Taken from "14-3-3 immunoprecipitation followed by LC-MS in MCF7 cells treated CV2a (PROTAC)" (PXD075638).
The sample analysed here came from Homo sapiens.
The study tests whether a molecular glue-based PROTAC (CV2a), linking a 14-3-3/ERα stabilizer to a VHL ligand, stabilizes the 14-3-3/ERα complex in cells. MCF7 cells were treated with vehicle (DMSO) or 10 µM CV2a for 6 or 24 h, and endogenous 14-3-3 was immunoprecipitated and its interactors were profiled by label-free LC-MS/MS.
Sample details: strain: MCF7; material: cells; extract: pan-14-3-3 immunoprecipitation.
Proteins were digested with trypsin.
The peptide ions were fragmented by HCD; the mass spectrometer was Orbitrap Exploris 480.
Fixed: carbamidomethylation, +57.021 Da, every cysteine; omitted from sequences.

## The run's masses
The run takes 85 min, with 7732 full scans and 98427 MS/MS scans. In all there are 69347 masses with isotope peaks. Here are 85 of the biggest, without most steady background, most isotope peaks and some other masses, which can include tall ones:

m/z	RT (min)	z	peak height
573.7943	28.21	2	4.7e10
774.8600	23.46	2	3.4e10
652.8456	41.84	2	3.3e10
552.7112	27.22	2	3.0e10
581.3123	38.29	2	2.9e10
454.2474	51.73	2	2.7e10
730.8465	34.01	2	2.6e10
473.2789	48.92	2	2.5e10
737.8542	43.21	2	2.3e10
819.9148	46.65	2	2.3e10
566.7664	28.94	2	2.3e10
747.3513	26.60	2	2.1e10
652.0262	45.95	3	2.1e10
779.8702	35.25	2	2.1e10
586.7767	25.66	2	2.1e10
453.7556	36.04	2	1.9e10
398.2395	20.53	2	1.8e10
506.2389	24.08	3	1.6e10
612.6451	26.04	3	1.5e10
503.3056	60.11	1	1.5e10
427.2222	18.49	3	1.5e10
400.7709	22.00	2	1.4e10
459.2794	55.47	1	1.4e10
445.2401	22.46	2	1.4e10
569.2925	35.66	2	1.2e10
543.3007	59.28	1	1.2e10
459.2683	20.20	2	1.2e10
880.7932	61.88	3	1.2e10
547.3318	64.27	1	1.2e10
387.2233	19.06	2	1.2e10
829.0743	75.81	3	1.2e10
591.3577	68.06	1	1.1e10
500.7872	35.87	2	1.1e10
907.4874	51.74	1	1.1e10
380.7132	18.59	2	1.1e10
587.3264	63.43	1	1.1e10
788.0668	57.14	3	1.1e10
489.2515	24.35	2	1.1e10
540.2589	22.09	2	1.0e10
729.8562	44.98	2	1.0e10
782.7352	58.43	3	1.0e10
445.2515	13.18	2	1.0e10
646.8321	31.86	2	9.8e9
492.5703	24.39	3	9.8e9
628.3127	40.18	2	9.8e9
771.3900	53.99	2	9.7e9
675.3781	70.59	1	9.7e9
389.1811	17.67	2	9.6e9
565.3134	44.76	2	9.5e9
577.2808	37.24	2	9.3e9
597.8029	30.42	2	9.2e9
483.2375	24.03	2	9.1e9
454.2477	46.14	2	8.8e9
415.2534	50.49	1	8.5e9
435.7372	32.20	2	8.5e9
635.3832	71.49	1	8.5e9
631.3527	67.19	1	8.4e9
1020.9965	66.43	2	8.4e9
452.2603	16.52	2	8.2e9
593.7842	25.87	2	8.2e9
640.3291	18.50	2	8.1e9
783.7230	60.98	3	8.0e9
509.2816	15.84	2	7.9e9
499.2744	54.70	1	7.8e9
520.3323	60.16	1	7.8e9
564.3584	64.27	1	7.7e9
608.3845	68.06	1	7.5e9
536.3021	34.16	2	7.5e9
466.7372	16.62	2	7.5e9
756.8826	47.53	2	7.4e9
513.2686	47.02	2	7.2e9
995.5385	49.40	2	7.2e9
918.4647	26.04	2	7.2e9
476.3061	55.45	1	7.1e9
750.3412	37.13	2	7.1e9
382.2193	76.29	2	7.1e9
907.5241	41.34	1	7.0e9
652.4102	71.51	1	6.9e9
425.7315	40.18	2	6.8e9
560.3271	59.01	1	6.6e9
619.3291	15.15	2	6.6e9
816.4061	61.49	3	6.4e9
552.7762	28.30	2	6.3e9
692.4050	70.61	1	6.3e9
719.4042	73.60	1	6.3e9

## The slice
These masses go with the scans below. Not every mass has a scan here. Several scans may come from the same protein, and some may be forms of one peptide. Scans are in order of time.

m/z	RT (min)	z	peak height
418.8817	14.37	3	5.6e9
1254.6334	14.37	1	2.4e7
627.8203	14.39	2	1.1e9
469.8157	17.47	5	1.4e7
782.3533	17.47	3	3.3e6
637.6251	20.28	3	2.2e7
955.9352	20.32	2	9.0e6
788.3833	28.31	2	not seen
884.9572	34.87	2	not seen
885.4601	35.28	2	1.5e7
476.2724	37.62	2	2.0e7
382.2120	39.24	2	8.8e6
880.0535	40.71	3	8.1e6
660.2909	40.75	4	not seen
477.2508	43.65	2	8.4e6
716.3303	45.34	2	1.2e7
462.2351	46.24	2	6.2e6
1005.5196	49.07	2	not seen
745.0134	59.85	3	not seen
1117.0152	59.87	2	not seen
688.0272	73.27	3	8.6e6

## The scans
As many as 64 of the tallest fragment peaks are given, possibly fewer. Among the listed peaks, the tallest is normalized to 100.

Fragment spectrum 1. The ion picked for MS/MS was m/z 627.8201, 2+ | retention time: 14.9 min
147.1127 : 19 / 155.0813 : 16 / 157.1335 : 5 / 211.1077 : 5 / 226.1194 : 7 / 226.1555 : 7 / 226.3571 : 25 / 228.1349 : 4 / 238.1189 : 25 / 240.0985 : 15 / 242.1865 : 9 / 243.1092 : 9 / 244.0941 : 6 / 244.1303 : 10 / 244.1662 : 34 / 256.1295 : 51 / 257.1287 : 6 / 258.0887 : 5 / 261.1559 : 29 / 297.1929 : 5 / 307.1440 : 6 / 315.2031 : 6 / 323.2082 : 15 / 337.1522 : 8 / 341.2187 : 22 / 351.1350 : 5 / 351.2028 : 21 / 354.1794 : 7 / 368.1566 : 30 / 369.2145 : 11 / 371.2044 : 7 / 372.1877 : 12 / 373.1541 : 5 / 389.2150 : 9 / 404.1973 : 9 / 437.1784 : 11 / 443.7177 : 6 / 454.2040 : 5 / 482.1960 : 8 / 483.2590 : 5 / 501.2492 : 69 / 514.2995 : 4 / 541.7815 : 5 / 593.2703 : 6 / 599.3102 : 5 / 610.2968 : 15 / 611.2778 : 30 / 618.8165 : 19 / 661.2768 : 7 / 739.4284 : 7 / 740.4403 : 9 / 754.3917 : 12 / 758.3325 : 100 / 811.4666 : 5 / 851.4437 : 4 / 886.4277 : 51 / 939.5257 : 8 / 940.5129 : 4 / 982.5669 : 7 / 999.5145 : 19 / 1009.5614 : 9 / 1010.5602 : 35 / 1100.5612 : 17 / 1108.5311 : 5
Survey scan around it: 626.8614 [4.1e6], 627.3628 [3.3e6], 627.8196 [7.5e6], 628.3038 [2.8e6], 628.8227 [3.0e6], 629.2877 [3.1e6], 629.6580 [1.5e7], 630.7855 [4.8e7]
Leading candidate: GPTIKPCPPCK [0.99]
Fragment assignments: y_6 758.3325; y_4 501.2492; b_3 256.1295; y_7 886.4277; b_3-H2O 238.1189; a_4 341.2187; b_4-H2O 351.2028; y_8 999.5145; y_1 147.1127; p-H2O++ 618.8165; y_9 1100.5612; b_2 155.0813; b_7 754.3917; b_4 369.2145; y_3 404.1973; internal IK 242.1865; y_5 661.2768; internal KP 226.1555; y_2 307.1440; y_7++ 443.7177; y_10++ 599.3102; internal PC 258.0887; b_10 1108.5311; y_9-H2O++ 541.7815; b_8 851.4437; a_3 228.1349

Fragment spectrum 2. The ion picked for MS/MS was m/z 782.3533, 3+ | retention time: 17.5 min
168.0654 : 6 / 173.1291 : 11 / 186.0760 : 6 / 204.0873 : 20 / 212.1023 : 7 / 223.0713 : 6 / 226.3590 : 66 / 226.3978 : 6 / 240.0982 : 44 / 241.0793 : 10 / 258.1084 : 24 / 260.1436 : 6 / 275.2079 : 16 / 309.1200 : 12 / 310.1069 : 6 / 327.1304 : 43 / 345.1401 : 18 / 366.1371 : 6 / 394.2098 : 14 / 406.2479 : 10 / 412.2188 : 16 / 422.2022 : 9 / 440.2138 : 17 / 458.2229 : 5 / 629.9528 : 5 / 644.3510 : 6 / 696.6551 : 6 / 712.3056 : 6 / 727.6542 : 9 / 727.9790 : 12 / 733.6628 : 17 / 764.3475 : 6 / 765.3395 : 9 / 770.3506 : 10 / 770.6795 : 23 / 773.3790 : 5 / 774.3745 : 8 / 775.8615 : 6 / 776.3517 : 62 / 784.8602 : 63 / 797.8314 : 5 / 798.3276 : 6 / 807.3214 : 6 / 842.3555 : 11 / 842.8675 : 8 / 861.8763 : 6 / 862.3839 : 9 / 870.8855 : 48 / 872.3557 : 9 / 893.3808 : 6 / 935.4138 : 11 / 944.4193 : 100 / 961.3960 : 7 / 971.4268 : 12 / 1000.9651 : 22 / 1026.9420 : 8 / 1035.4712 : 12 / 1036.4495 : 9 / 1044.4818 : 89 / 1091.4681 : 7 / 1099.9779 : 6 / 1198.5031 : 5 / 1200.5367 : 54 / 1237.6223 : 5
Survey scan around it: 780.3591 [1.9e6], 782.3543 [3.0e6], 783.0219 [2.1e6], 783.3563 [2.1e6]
Leading candidate: EQSIFGDHRDEEEETHMKK [0.99]
From: Drebrin (DBN1, Q16643)
Fragment assignments: y_15++ 944.4193; y_17++ 1044.4818; y_12++ 784.8602; p-H2O+++ 776.3517; y_14++ 870.8855; b_2-H2O 240.0982; b_3-H2O 327.1304; b_2 258.1084; y_16++ 1000.9651; b_3 345.1401; b_4-H2O 440.2138; y_2 275.2079; y_17-H2O++ 1035.4712; y_15-H2O++ 935.4138; b_14-H2O++ 842.3555; y_3 406.2479; b_2-NH3 241.0793; y_14-H2O++ isotope 862.3839; b_16-H2O++ 961.3960; b_18-NH3++ 1091.4681; b_18++ 1099.9779; y_12-H2O++ 775.8615; y_14-H2O++ 861.8763; y_5 644.3510; internal MK 260.1436; y_17+++ 696.6551; b_4 458.2229

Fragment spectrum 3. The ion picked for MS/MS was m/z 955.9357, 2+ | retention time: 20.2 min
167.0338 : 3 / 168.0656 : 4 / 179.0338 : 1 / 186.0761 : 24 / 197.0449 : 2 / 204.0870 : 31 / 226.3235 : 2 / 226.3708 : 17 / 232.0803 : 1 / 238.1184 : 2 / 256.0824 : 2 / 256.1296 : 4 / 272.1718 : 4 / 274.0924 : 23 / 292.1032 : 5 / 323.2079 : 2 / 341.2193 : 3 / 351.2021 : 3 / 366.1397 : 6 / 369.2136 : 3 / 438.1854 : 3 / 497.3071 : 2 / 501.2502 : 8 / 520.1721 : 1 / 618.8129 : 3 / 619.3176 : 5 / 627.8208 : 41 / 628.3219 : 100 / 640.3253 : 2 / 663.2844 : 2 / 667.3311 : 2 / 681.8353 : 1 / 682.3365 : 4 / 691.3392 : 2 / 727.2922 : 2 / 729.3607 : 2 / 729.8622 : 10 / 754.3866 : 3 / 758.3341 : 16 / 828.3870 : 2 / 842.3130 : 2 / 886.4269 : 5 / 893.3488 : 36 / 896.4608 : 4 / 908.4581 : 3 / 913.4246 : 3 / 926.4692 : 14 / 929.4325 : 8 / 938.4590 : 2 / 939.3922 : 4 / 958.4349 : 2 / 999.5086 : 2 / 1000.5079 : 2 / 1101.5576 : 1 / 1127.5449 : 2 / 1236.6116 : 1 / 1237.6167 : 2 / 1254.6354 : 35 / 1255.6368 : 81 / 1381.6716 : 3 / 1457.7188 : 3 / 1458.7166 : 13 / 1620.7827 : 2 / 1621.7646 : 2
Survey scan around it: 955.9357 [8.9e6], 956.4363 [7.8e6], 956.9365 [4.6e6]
Leading candidate: GPT(O-HexNAc1Hex1NeuAc1)IKPCPPCK [0.90]
Fragment assignments: Y0++ 627.8208; Y0 1254.6354; HexNAc oxonium 204.0870; HexNAc-H2O oxonium 186.0761; NeuAc-H2O oxonium 274.0924; y_6 758.3341; y_4 501.2502; HexHexNAc oxonium 366.1397; NeuAc oxonium 292.1032; y_7 886.4269; HexNAc-2H2O oxonium 168.0656; b_3 256.1296; b_4-H2O 351.2021; b_7 754.3866; Y1 1457.7188; b_4 369.2136; a_4 341.2193; Y1++ 729.3607; y_8 isotope 1000.5079; b_5 497.3071; b_3-H2O 238.1184; y_8 999.5086

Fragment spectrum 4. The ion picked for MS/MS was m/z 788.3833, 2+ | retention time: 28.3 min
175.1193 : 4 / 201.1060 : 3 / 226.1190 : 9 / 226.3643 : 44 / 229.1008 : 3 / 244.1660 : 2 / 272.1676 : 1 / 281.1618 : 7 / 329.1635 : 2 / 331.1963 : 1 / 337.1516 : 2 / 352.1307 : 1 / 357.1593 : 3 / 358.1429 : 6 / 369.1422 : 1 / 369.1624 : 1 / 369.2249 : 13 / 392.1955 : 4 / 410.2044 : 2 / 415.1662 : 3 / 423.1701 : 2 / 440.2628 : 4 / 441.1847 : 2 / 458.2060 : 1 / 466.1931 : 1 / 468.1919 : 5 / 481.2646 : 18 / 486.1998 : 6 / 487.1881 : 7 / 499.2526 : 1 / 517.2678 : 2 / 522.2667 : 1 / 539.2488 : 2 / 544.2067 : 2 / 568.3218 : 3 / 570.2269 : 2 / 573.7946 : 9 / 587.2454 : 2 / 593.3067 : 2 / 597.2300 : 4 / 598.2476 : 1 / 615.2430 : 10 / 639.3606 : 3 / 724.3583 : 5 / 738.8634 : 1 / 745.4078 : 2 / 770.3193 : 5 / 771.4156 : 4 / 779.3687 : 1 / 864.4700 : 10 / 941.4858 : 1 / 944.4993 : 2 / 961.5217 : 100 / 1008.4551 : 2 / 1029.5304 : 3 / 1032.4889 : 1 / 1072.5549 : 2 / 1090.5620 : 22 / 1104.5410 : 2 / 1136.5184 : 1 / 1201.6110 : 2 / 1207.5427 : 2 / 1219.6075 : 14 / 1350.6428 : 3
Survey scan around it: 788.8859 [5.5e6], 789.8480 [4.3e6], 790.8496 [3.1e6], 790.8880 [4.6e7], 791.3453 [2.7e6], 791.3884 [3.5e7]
Leading candidate: AGPMEEPPQAQAPPR [0.99]
From: Drebrin (DBN1, Q16643)
Fragment assignments: y_9 961.5217; y_10 1090.5620; y_9++ 481.2646; y_11 1219.6075; y_3 369.2249; y_8 864.4700; b_6 615.2430; b_3 226.1190; internal PMEE 487.1881; internal PME 358.1429; b_5 486.1998; y_13++ 724.3583; b_5-H2O 468.1919; y_1 175.1193; y_4 440.2628; b_6-H2O 597.2300; internal PM 229.1008; b_4 357.1593; internal PM-CO 201.1060; y_12 1350.6428; y_6 639.3606; y_5 568.3218; internal GPME 415.1662; internal PPQAQA 593.3067; b_12 1207.5427; y_10-H2O 1072.5549; y_9-NH3 944.4993; y_11-H2O 1201.6110; a_4 329.1635; b_10 1008.4551; internal PPQAQ 522.2667; a_5 458.2060; b_11 1136.5184

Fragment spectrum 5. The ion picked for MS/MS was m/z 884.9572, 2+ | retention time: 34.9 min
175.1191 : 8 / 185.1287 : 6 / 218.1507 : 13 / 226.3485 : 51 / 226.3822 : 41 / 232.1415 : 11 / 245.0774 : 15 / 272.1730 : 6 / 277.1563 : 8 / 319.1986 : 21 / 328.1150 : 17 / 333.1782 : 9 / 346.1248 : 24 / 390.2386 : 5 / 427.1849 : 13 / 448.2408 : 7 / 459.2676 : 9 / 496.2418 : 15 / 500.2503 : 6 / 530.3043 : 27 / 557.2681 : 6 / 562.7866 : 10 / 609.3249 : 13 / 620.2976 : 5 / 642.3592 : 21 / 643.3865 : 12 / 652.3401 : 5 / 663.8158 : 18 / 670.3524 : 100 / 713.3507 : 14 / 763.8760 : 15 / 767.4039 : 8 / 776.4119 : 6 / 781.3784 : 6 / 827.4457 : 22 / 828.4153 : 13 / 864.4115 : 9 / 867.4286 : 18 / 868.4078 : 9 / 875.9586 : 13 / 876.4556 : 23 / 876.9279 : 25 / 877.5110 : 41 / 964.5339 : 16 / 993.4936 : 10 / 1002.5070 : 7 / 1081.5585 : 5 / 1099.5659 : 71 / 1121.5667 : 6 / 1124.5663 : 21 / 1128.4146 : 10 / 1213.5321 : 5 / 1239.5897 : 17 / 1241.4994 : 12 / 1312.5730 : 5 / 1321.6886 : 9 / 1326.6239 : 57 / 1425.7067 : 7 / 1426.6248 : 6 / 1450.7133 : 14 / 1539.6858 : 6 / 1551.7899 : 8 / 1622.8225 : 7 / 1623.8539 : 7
Leading candidate: DREVGIPPEQSLETAK [0.99]
From: Actin-related protein 3 (ACTR3, P61158)
Fragment assignments: b_6 670.3524; y_10 1099.5659; p-NH3++ 876.4556; y_15++ 827.4457; a_6 642.3592; y_3 319.1986; b_13 1450.7133; p-H2O++ 875.9586; y_2 218.1507; b_9 993.4936; b_12 1321.6886; b_7 767.4039; b_14 1551.7899; b_15 1622.8225; y_4 448.2408; y_9 1002.5070; b_10 1121.5667; y_7 776.4119; b_4 500.2503; b_5 557.2681; y_10-H2O 1081.5585; b_6-H2O 652.3401
Probably co-isolated: DETVSDCSPHIANIGR, charge 2, m/z 885.91; its peaks: y_1 175.1191; y_2 232.1415; b_2 245.0774; b_3 346.1248; y_4 459.2676; y_5 530.3043; y_6 643.3865; y_9 964.5339; y_10 1124.5663; y_11 1239.5897; y_12 1326.6239; b_14 1539.6858

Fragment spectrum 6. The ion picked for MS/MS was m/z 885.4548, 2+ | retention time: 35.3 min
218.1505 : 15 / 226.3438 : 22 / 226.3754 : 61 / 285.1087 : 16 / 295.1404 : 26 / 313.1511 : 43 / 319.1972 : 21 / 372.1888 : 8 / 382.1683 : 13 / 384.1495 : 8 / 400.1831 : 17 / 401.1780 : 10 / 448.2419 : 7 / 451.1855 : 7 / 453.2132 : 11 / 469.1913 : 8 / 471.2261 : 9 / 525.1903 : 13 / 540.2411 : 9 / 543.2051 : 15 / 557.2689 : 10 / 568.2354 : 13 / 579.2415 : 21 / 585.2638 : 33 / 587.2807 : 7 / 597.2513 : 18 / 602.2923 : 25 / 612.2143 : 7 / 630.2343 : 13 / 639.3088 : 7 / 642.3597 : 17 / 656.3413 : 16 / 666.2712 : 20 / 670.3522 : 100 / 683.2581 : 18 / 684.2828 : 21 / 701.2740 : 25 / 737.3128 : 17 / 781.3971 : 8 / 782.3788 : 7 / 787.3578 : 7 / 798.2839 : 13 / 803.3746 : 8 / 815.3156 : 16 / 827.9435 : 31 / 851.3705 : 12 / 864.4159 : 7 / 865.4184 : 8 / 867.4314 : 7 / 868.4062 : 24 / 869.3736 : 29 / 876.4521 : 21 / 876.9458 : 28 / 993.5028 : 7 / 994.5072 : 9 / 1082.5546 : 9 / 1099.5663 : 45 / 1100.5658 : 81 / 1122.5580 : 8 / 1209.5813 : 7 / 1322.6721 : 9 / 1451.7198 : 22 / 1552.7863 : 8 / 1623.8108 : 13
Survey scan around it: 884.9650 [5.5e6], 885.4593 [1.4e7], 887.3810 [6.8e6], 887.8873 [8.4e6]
Relative to scan 5, the neutral mass is about 1.00 Da heavier. Recurring here: scan 5's b_5, b_6, b_9, y_2, y_3 and y_4. Moved by the same mass: scan 5's b_10 to 1122.5580, b_12 to 1322.6721, b_13 to 1451.7198, b_15 to 1623.8108, y_10 to 1100.5658.
Leading candidate: DREVGIPPEQ(deam)SLETAK [0.98]
From: Actin-related protein 3 (ACTR3, P61158)
Fragment assignments: b_6 670.3522; y_10 1100.5658; y_15++ 827.9435; p-NH3++ 876.9458; b_13 1451.7198; p-H2O++ 876.4521; y_3 319.1972; a_6 642.3597; y_2 218.1505; b_15 1623.8108; b_3 401.1780; b_5 557.2689; y_10-H2O 1082.5546; b_9 isotope 994.5072; b_5-NH3 540.2411; b_12 1322.6721; b_10 1122.5580; b_3-NH3 384.1495; b_9 993.5028; b_11 1209.5813; y_4 448.2419

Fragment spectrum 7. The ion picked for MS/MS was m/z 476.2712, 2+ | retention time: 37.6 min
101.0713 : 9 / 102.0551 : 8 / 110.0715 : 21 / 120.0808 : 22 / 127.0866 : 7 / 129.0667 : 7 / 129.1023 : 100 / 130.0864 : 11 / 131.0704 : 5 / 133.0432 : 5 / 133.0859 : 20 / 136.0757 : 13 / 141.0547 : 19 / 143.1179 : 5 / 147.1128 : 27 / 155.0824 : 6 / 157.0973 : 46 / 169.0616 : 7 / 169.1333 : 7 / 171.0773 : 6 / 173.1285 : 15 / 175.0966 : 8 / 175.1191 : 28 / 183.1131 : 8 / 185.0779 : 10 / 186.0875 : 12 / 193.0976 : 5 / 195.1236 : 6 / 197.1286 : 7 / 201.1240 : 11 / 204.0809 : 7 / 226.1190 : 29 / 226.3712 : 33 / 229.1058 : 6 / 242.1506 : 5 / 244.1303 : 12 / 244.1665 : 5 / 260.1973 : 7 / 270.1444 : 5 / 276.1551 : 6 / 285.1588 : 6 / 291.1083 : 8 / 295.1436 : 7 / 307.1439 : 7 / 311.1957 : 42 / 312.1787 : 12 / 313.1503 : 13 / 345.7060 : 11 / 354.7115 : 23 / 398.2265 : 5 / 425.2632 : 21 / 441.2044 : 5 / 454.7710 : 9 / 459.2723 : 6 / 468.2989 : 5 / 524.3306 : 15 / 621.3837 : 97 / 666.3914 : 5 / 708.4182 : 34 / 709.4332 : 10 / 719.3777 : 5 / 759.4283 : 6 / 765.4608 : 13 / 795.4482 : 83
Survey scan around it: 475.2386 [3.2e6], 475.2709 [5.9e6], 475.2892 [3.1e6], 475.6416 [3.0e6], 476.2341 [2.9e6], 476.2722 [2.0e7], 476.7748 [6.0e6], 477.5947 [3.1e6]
Leading candidate: (carb)-LSSPVLHR [0.90]
From: Drebrin (DBN1, Q16643)
Fragment assignments: a_1 129.1023; y_5 621.3837; y_7 795.4482; b_1 157.0973; y_5++ 311.1957; y_6 708.4182; b_2-H2O 226.1190; y_1 175.1191; y_6++ 354.7115; imm. H 110.0715; y_3 425.2632; y_4 524.3306; b_3-H2O 313.1503; y_2 312.1787; b_2 244.1303; y_6-H2O++ 345.7060; internal PV 197.1286; internal PV-CO 169.1333; y_7++ 398.2265

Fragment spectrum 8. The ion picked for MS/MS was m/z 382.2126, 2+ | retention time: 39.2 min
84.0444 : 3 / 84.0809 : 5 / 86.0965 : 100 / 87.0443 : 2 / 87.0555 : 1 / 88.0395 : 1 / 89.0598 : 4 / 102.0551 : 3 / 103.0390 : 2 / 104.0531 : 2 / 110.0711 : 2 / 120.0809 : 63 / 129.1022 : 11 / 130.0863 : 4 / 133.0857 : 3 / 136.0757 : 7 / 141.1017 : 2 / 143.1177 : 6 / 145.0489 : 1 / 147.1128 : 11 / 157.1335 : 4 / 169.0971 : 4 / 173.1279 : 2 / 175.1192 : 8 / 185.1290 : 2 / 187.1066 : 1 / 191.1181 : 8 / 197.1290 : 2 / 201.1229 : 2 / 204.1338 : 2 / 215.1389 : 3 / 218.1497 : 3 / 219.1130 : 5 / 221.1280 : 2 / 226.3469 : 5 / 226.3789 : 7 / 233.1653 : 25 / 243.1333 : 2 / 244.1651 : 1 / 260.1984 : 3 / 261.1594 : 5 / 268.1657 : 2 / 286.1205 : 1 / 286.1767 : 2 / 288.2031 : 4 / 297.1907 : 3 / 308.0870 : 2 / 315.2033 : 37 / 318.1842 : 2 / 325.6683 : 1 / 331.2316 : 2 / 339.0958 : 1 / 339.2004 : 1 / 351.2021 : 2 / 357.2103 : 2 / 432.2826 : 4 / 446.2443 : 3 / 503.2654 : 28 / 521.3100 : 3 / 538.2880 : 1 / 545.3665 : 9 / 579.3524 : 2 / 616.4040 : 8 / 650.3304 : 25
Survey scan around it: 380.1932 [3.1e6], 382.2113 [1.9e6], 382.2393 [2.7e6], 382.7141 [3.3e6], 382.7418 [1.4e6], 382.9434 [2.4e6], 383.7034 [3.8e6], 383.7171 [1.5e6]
Leading candidate: LFGMPAK [0.99]
From: Sodium bicarbonate cotransporter 3 (SLC4A7, Q9Y6M7) (or a close relative)
Fragment assignments: imm. L/I 86.0965; imm. F 120.0809; y_3 315.2033; y_5 503.2654; a_2 233.1653; y_6 650.3304; y_1 147.1128; y_1-H2O 129.1022; imm. K-NH3 84.0809; b_2 261.1594; y_1-NH3 130.0863; internal PA 169.0971; y_4 446.2443; y_2 218.1497; y_3-H2O 297.1907; b_3 318.1842; imm. M 104.0531; y_2-NH3 201.1229; internal PA-CO 141.1017; internal GMP 286.1205; y_6++ 325.6683

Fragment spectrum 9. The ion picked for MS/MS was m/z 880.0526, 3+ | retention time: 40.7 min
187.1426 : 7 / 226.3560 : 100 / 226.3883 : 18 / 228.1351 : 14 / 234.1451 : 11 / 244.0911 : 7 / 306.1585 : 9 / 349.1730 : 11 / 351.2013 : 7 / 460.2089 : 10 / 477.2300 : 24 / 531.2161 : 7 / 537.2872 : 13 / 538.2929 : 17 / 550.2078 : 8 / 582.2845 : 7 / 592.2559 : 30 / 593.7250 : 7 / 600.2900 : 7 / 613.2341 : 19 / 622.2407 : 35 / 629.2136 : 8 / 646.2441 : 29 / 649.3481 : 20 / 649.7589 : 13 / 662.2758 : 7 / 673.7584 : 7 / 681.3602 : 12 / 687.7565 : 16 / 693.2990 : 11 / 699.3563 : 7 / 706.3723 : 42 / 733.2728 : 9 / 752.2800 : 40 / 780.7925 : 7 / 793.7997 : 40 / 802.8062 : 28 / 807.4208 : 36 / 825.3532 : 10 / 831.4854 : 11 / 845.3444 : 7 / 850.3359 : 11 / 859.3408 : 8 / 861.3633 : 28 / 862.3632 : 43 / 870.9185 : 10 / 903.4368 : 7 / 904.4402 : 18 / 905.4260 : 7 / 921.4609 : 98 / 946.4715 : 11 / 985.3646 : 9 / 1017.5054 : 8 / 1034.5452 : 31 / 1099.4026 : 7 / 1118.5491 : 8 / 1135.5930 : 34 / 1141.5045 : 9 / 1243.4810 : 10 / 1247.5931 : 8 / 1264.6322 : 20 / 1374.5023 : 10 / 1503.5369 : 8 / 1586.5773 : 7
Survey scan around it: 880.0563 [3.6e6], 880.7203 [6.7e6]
Leading candidate: VQHCHYCGGSGMETINTGPFVMR [0.99]
From: DnaJ homolog subfamily A member 3, mitochondrial (DNAJA3, Q96EY1)
Fragment assignments: y_8 921.4609; y_6 706.3723; b_14-H2O++ 793.7997; b_13++ 752.2800; y_7 807.4208; b_11++ 622.2407; y_10 1135.5930; y_9 1034.5452; b_14++ 802.8062; y_5 649.3481; y_11 1264.6322; b_11-H2O++ 613.2341; y_8-NH3 904.4402; b_12++ 687.7565; b_2 228.1351; b_15-H2O++ 850.3359; b_12 1374.5023; b_11 1243.4810; b_6 825.3532; y_2 306.1585; b_7 985.3646; b_13 1503.5369; y_9-NH3 1017.5054; b_15++ 859.3408; b_9++ 550.2078; y_11-NH3 1247.5931; y_10-NH3 1118.5491; b_9 1099.4026; y_8-H2O 903.4368; b_10++ 593.7250; b_14-H2O 1586.5773; b_5 662.2758

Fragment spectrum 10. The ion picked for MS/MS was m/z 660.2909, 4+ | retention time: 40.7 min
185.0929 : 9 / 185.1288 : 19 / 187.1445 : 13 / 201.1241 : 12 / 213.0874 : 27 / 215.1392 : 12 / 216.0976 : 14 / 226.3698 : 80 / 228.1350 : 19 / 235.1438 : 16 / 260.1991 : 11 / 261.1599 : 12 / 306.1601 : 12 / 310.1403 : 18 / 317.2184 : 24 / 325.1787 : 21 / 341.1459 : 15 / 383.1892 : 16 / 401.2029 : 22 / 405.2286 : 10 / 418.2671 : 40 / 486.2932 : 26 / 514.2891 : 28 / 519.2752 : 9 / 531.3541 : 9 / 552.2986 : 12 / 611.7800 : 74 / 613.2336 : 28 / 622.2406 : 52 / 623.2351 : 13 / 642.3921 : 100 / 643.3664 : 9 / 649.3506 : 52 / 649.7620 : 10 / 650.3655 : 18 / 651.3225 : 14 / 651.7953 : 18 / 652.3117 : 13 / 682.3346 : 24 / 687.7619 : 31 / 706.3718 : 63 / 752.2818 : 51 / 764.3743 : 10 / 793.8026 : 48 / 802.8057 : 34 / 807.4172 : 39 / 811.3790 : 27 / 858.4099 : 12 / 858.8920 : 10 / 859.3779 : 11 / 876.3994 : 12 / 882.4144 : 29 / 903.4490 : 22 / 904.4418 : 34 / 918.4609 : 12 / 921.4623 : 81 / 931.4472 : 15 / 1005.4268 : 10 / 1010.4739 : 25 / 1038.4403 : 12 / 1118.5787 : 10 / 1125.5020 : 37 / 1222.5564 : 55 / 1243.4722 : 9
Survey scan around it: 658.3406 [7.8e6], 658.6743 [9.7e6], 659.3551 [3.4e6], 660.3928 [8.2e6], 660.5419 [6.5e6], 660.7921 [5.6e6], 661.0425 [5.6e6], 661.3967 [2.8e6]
The same neutral mass as scan 9, in a different charge state and at about the same time. Recurring here: that scan's b_12++, b_13++, b_14++, y_2, y_5, y_6, y_7 and y_8.
Leading candidate: VQHCHYCGGSGMETINTGPFVMR [0.99]
From: DnaJ homolog subfamily A member 3, mitochondrial (DNAJA3, Q96EY1)
Fragment assignments: y_8 921.4623; y_6 706.3718; b_11++ 622.2406; y_5 649.3506; b_13++ 752.2818; b_14-H2O++ 793.8026; y_7 807.4172; y_8-NH3 904.4418; b_14++ 802.8057; b_12++ 687.7619; b_11-H2O++ 613.2336; y_8-H2O 903.4490; y_5++ 325.1787; b_2 228.1350; y_4 552.2986; y_2 306.1601; y_3 405.2286; b_11 1243.4722

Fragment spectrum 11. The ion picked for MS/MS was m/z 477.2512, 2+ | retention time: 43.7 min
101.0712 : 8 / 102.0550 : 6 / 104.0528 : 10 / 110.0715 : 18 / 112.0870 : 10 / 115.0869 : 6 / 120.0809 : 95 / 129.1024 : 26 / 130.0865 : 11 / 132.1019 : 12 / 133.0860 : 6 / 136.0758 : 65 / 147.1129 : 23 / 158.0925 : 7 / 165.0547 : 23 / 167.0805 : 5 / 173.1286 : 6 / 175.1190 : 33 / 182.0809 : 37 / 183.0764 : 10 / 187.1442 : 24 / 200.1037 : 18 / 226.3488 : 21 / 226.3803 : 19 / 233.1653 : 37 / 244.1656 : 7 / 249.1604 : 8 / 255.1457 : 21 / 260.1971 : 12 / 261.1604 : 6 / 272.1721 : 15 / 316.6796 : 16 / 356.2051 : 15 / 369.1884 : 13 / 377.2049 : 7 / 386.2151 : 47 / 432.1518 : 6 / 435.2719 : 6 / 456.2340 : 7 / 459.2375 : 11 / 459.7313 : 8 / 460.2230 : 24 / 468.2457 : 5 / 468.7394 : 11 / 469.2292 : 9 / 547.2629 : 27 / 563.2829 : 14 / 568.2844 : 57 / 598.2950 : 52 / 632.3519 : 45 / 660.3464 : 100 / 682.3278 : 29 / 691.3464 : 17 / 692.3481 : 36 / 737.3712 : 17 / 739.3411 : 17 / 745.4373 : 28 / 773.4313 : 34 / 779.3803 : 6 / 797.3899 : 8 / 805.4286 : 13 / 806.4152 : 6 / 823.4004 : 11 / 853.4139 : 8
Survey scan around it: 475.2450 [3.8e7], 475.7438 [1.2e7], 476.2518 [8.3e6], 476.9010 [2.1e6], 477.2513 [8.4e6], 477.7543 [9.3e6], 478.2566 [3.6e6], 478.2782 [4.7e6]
Leading candidate: AQRPDNPR [0.99]
From: Drebrin (DBN1, Q16643)
Fragment assignments: b_5 568.2844; y_5 598.2950; y_3 386.2151; y_1 175.1190; b_6 682.3278; y_2-NH3 255.1457; b_2 200.1037; y_6-NH3 737.3712; b_3 356.2051; y_2 272.1721; y_3-NH3 369.1884; p-NH3++ 468.7394; imm. R-NH3 112.0870; b_2-NH3 183.0764; imm. Q 101.0712; y_1-NH3 158.0925; b_7 779.3803; p-H2O++ 468.2457

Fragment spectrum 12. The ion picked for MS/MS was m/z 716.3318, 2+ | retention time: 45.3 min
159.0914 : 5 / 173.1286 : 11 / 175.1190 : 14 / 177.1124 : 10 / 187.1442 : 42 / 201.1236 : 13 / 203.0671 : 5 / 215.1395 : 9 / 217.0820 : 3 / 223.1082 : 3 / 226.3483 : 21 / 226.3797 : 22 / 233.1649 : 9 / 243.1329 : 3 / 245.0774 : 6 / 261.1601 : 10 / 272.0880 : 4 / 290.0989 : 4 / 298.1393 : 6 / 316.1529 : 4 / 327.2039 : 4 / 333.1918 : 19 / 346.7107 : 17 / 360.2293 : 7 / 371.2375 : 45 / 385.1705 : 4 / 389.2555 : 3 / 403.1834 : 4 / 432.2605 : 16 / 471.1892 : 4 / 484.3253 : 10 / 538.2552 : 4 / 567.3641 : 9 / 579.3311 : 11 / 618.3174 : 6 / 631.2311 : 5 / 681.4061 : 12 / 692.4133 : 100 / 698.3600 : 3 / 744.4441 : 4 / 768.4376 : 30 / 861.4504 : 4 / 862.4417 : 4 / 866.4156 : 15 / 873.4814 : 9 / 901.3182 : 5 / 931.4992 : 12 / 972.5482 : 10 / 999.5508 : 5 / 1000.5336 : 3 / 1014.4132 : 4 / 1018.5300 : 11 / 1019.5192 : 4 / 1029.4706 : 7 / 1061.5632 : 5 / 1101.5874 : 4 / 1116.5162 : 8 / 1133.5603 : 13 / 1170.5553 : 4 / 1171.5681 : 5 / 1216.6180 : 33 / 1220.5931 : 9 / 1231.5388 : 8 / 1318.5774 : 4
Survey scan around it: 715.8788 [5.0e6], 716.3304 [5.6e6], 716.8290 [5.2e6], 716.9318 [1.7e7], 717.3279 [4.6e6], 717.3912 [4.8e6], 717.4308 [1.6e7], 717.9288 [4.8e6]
Leading candidate: LSDSYSNT(ph)LPVR [0.95]
From: BAR/IMD domain-containing adapter protein 2 (BAIAP2, Q9UQB8)
Fragment assignments: y_3 371.2375; y_7-H3PO4 768.4376; y_7 866.4156; y_1 175.1190; b_2 201.1236; y_10-H3PO4 1133.5603; y_8-H3PO4 931.4992; y_6-H3PO4 681.4061; a_2 173.1286; y_9-H3PO4 1018.5300; y_4 484.3253; y_11-H3PO4 1220.5931; y_5-H3PO4 567.3641; y_10 1231.5388; y_9 1116.5162; y_8 1029.4706; b_3-H2O 298.1393; y_11 1318.5774; b_4 403.1834; b_3 316.1529; internal SDS 290.0989; internal SDS-H2O 272.0880; b_4-H2O 385.1705

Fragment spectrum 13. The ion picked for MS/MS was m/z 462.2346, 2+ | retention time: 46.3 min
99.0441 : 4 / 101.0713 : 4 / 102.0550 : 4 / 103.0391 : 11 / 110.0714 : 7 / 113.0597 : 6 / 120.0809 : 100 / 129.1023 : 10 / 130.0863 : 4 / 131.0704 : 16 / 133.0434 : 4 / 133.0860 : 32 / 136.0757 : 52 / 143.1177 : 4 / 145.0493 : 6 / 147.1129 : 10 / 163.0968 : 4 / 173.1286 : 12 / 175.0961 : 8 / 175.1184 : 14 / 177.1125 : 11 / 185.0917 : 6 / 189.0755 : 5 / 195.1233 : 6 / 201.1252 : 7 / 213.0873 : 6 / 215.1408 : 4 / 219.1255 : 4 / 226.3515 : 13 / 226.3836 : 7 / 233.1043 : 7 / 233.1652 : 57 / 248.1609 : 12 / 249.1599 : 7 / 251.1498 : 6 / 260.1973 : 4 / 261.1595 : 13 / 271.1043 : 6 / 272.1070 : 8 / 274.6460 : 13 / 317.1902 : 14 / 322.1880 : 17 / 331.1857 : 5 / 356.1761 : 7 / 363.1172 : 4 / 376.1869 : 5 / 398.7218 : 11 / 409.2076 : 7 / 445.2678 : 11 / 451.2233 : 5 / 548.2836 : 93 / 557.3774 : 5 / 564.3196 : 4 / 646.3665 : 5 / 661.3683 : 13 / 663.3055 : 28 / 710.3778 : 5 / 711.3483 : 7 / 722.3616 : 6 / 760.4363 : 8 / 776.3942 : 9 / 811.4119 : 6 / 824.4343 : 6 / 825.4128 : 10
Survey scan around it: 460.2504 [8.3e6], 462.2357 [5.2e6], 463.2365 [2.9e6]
Leading candidate: FLDPEFR [0.99]
From: Zinc finger protein 318 (ZNF318, Q5VUA4)
Fragment assignments: imm. F 120.0809; y_4 548.2836; a_2 233.1652; y_5 663.3055; y_2 322.1880; y_1 175.1184; y_4++ 274.6460; b_2 261.1595; y_6 776.3942; internal DP 213.0873; internal DP-CO 185.0917; b_3 376.1869; imm. E 102.0550

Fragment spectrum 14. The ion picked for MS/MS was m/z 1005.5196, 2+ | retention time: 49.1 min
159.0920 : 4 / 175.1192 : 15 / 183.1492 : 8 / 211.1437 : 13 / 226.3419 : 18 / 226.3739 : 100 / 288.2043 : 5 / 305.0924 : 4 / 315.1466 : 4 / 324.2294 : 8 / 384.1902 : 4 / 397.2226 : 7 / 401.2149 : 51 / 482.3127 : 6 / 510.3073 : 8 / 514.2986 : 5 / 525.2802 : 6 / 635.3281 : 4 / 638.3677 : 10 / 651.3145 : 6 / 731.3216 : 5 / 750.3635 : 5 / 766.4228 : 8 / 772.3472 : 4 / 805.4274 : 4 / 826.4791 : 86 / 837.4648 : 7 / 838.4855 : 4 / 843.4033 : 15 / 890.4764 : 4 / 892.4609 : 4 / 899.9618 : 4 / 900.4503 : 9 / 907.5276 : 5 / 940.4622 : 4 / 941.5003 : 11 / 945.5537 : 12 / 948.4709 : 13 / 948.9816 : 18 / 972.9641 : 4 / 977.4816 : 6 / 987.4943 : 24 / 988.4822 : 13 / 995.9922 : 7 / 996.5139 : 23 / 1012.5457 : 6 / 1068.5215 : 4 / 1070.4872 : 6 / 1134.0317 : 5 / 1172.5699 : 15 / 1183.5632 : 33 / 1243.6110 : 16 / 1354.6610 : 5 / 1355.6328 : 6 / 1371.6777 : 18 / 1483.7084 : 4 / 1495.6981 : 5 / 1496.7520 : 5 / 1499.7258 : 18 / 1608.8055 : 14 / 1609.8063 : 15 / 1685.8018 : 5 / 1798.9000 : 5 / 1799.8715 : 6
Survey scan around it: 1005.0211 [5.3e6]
Leading candidate: LPLWQQACADPSKIPER via the M+1 peak [0.99]
From: BAR/IMD domain-containing adapter protein 2 (BAIAP2, Q9UQB8)
Fragment assignments: y_7 826.4791; y_3 401.2149; b_10 1183.5632; p-NH3++ 996.5139; y_13 1499.7258; y_12 1371.6777; y_11 1243.6110; y_14++ 843.4033; b_14 isotope 1609.8063; y_1 175.1192; y_10 1172.5699; b_14 1608.8055; y_16++ 948.4709; b_2 211.1437; y_8 941.5003; b_5 638.3677; b_3 324.2294; a_2 183.1492; b_4 510.3073; b_6 766.4228; internal PLW 397.2226; b_7 837.4648; p-H2O++ 995.9922; a_4 482.3127; internal PLWQ 525.2802; y_9 1012.5457; y_4 514.2986; y_14 1685.8018; y_12-NH3 1354.6610; y_15 1798.9000; y_13++ 750.3635; b_9 1068.5215; imm. W 159.0920; internal WQ 315.1466; y_15++ 899.9618; y_3-NH3 384.1902

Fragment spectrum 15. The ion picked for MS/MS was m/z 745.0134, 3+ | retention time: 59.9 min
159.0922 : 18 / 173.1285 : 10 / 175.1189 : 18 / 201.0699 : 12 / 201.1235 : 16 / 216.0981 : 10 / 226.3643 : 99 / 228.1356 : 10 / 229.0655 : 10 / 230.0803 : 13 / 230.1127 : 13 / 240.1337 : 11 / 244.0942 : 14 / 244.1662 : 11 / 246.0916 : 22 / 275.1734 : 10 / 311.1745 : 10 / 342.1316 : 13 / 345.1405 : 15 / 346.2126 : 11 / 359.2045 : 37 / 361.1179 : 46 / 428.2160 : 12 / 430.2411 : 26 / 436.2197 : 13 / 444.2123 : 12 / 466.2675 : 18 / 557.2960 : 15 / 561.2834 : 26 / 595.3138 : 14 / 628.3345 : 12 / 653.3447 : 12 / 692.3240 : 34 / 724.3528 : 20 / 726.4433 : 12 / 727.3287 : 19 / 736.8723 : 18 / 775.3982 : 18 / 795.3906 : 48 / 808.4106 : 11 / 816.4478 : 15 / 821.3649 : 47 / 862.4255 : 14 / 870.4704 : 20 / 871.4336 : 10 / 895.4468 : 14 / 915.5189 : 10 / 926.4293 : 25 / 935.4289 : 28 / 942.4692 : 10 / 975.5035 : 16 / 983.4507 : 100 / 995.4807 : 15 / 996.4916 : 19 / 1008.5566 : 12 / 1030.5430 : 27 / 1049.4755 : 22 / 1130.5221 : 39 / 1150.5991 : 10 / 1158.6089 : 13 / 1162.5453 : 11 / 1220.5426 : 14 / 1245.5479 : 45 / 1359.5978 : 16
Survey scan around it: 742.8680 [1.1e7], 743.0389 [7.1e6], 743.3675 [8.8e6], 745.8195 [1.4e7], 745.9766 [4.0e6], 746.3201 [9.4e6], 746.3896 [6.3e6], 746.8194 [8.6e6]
Leading candidate: TQDVLAQDAAGDNLEMMAPSR [0.99]
From: Centrosomal protein of 131 kDa (CEP131, Q9UPN4)
Fragment assignments: y_7 821.3649; y_3 359.2045; y_6 692.3240; y_4 430.2411; y_5 561.2834; y_1 175.1189; b_5 557.2960; b_3 345.1405; b_10-H2O 995.4807; y_11 1220.5426; internal AGD 244.0942; b_2 230.1127; b_4 444.2123; internal LAQD 428.2160; b_6 628.3345

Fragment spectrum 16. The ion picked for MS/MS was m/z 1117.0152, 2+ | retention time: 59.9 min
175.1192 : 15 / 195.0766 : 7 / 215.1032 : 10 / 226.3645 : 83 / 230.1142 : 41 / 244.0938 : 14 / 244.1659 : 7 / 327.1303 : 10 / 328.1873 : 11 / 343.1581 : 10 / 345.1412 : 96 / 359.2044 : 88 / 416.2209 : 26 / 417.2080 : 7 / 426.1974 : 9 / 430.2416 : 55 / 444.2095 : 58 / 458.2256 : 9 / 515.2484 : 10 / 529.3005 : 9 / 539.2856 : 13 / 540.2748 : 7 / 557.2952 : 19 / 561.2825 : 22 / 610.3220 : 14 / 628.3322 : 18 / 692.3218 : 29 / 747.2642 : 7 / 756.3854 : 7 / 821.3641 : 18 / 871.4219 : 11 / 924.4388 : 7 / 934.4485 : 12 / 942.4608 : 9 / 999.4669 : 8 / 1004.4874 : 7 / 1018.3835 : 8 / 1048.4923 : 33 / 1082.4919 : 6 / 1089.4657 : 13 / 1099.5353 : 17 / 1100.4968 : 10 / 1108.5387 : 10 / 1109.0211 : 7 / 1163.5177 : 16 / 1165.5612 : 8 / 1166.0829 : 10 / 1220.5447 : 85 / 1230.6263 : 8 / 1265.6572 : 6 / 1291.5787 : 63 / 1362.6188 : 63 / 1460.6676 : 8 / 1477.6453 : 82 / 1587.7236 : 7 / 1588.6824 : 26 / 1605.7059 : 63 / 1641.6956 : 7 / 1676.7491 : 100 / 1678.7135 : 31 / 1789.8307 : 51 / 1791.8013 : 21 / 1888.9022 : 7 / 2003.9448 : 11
The same neutral mass as scan 15, in a different charge state and at about the same time. Shared peaks include that scan's b_6, y_1, y_3, y_4, y_5, y_6, y_7 and y_11.
Leading candidate: TQDVLAQDAAGDNLEMMAPSR [0.99]
From: Centrosomal protein of 131 kDa (CEP131, Q9UPN4)
Fragment assignments: y_16 1676.7491; b_3 345.1412; y_3 359.2044; y_11 1220.5447; y_14 1477.6453; y_13 1362.6188; y_12 1291.5787; y_15 1605.7059; b_4 444.2095; y_4 430.2416; y_17 1789.8307; b_2 230.1142; y_9 1048.4923; y_6 692.3218; y_15-NH3 1588.6824; y_5 561.2825; b_5 557.2952; y_7 821.3641; b_6 628.3322; y_10 1163.5177; y_1 175.1192; internal QD 244.0938; b_6-H2O 610.3220; b_5-H2O 539.2856; y_8 934.4485; internal DVL 328.1873; b_8 871.4219; internal DV 215.1032; b_3-H2O 327.1303; a_5 529.3005; b_9 942.4608; b_4-H2O 426.1974; b_9-H2O 924.4388; y_18 1888.9022; b_7 756.3854

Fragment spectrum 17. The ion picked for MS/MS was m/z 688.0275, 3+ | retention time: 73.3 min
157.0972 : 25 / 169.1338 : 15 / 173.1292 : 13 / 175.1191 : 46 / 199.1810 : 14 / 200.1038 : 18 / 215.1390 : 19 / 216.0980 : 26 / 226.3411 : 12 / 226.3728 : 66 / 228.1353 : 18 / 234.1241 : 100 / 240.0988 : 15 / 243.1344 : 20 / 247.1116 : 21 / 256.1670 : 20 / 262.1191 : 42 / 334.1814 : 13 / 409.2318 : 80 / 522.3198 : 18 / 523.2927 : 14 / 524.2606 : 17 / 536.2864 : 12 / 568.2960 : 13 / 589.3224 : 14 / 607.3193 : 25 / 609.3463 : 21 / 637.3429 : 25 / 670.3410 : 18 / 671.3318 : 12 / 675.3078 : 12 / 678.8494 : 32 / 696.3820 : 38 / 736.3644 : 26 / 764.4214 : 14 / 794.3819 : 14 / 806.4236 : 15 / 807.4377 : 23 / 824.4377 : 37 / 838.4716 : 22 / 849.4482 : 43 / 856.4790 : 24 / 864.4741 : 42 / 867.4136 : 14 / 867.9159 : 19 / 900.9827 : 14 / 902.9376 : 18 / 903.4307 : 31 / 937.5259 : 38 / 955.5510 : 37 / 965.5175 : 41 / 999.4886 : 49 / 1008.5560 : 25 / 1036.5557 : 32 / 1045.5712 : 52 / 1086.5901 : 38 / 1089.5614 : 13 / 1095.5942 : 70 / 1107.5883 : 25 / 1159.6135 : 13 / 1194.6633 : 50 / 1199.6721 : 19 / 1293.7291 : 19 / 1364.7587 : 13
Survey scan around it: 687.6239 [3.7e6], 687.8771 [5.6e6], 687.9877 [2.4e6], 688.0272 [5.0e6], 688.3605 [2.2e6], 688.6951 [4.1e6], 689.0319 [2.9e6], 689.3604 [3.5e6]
Leading candidate: NFSSVYAVVSALQSSPIHR [0.98]
From: Ral guanine nucleotide dissociation stimulator-like 2 (RGL2, O15211)
Fragment assignments: a_2 234.1241; y_10 1095.5942; y_11 1194.6633; y_1 175.1191; b_2 262.1191; y_18-H2O++ 965.5175; y_6 696.3820; y_8 937.5259; y_7 824.4377; y_9 1008.5560; y_5 609.3463; y_12 1293.7291; y_4 522.3198; y_7-H2O 806.4236; y_11-NH3++ 589.3224; y_17++ 900.9827; y_14++ 764.4214; y_13 1364.7587

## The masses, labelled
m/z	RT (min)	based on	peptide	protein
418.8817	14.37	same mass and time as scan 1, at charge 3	GPTIKPCPPCK	-
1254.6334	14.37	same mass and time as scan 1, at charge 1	GPTIKPCPPCK	-
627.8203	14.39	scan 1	GPTIKPCPPCK	-
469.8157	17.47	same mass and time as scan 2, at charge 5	EQSIFGDHRDEEEETHMKK	DBN1
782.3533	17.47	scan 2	EQSIFGDHRDEEEETHMKK	DBN1
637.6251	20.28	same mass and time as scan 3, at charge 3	GPT(O-HexNAc1Hex1NeuAc1)IKPCPPCK	-
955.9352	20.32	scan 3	GPT(O-HexNAc1Hex1NeuAc1)IKPCPPCK	-
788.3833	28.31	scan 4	AGPMEEPPQAQAPPR	DBN1
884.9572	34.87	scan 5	DREVGIPPEQSLETAK	ACTR3
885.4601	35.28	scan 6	DREVGIPPEQ(deam)SLETAK	ACTR3
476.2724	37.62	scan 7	(carb)-LSSPVLHR	DBN1
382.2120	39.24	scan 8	LFGMPAK	SLC4A7 (or a close relative)
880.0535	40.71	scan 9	VQHCHYCGGSGMETINTGPFVMR	DNAJA3
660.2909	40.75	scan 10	VQHCHYCGGSGMETINTGPFVMR	DNAJA3
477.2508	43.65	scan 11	AQRPDNPR	DBN1
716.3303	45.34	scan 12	LSDSYSNT(ph)LPVR	BAIAP2
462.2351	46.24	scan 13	FLDPEFR	ZNF318
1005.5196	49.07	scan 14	LPLWQQACADPSKIPER via the M+1 peak	BAIAP2
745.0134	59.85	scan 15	TQDVLAQDAAGDNLEMMAPSR	CEP131
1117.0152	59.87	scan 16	TQDVLAQDAAGDNLEMMAPSR	CEP131
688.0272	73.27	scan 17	NFSSVYAVVSALQSSPIHR	RGL2

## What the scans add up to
- Scans 2, 4, 7 and 11: 4 peptides of Drebrin (DBN1, Q16643). These scans cover residues 140-147, 253-271, 284-291 and 398-412 of its 649 residues.
- Scans 12 and 14: 2 peptides of BAR/IMD domain-containing adapter protein 2 (BAIAP2, Q9UQB8). These scans cover residues 223-239 and 333-344 of its 552 residues.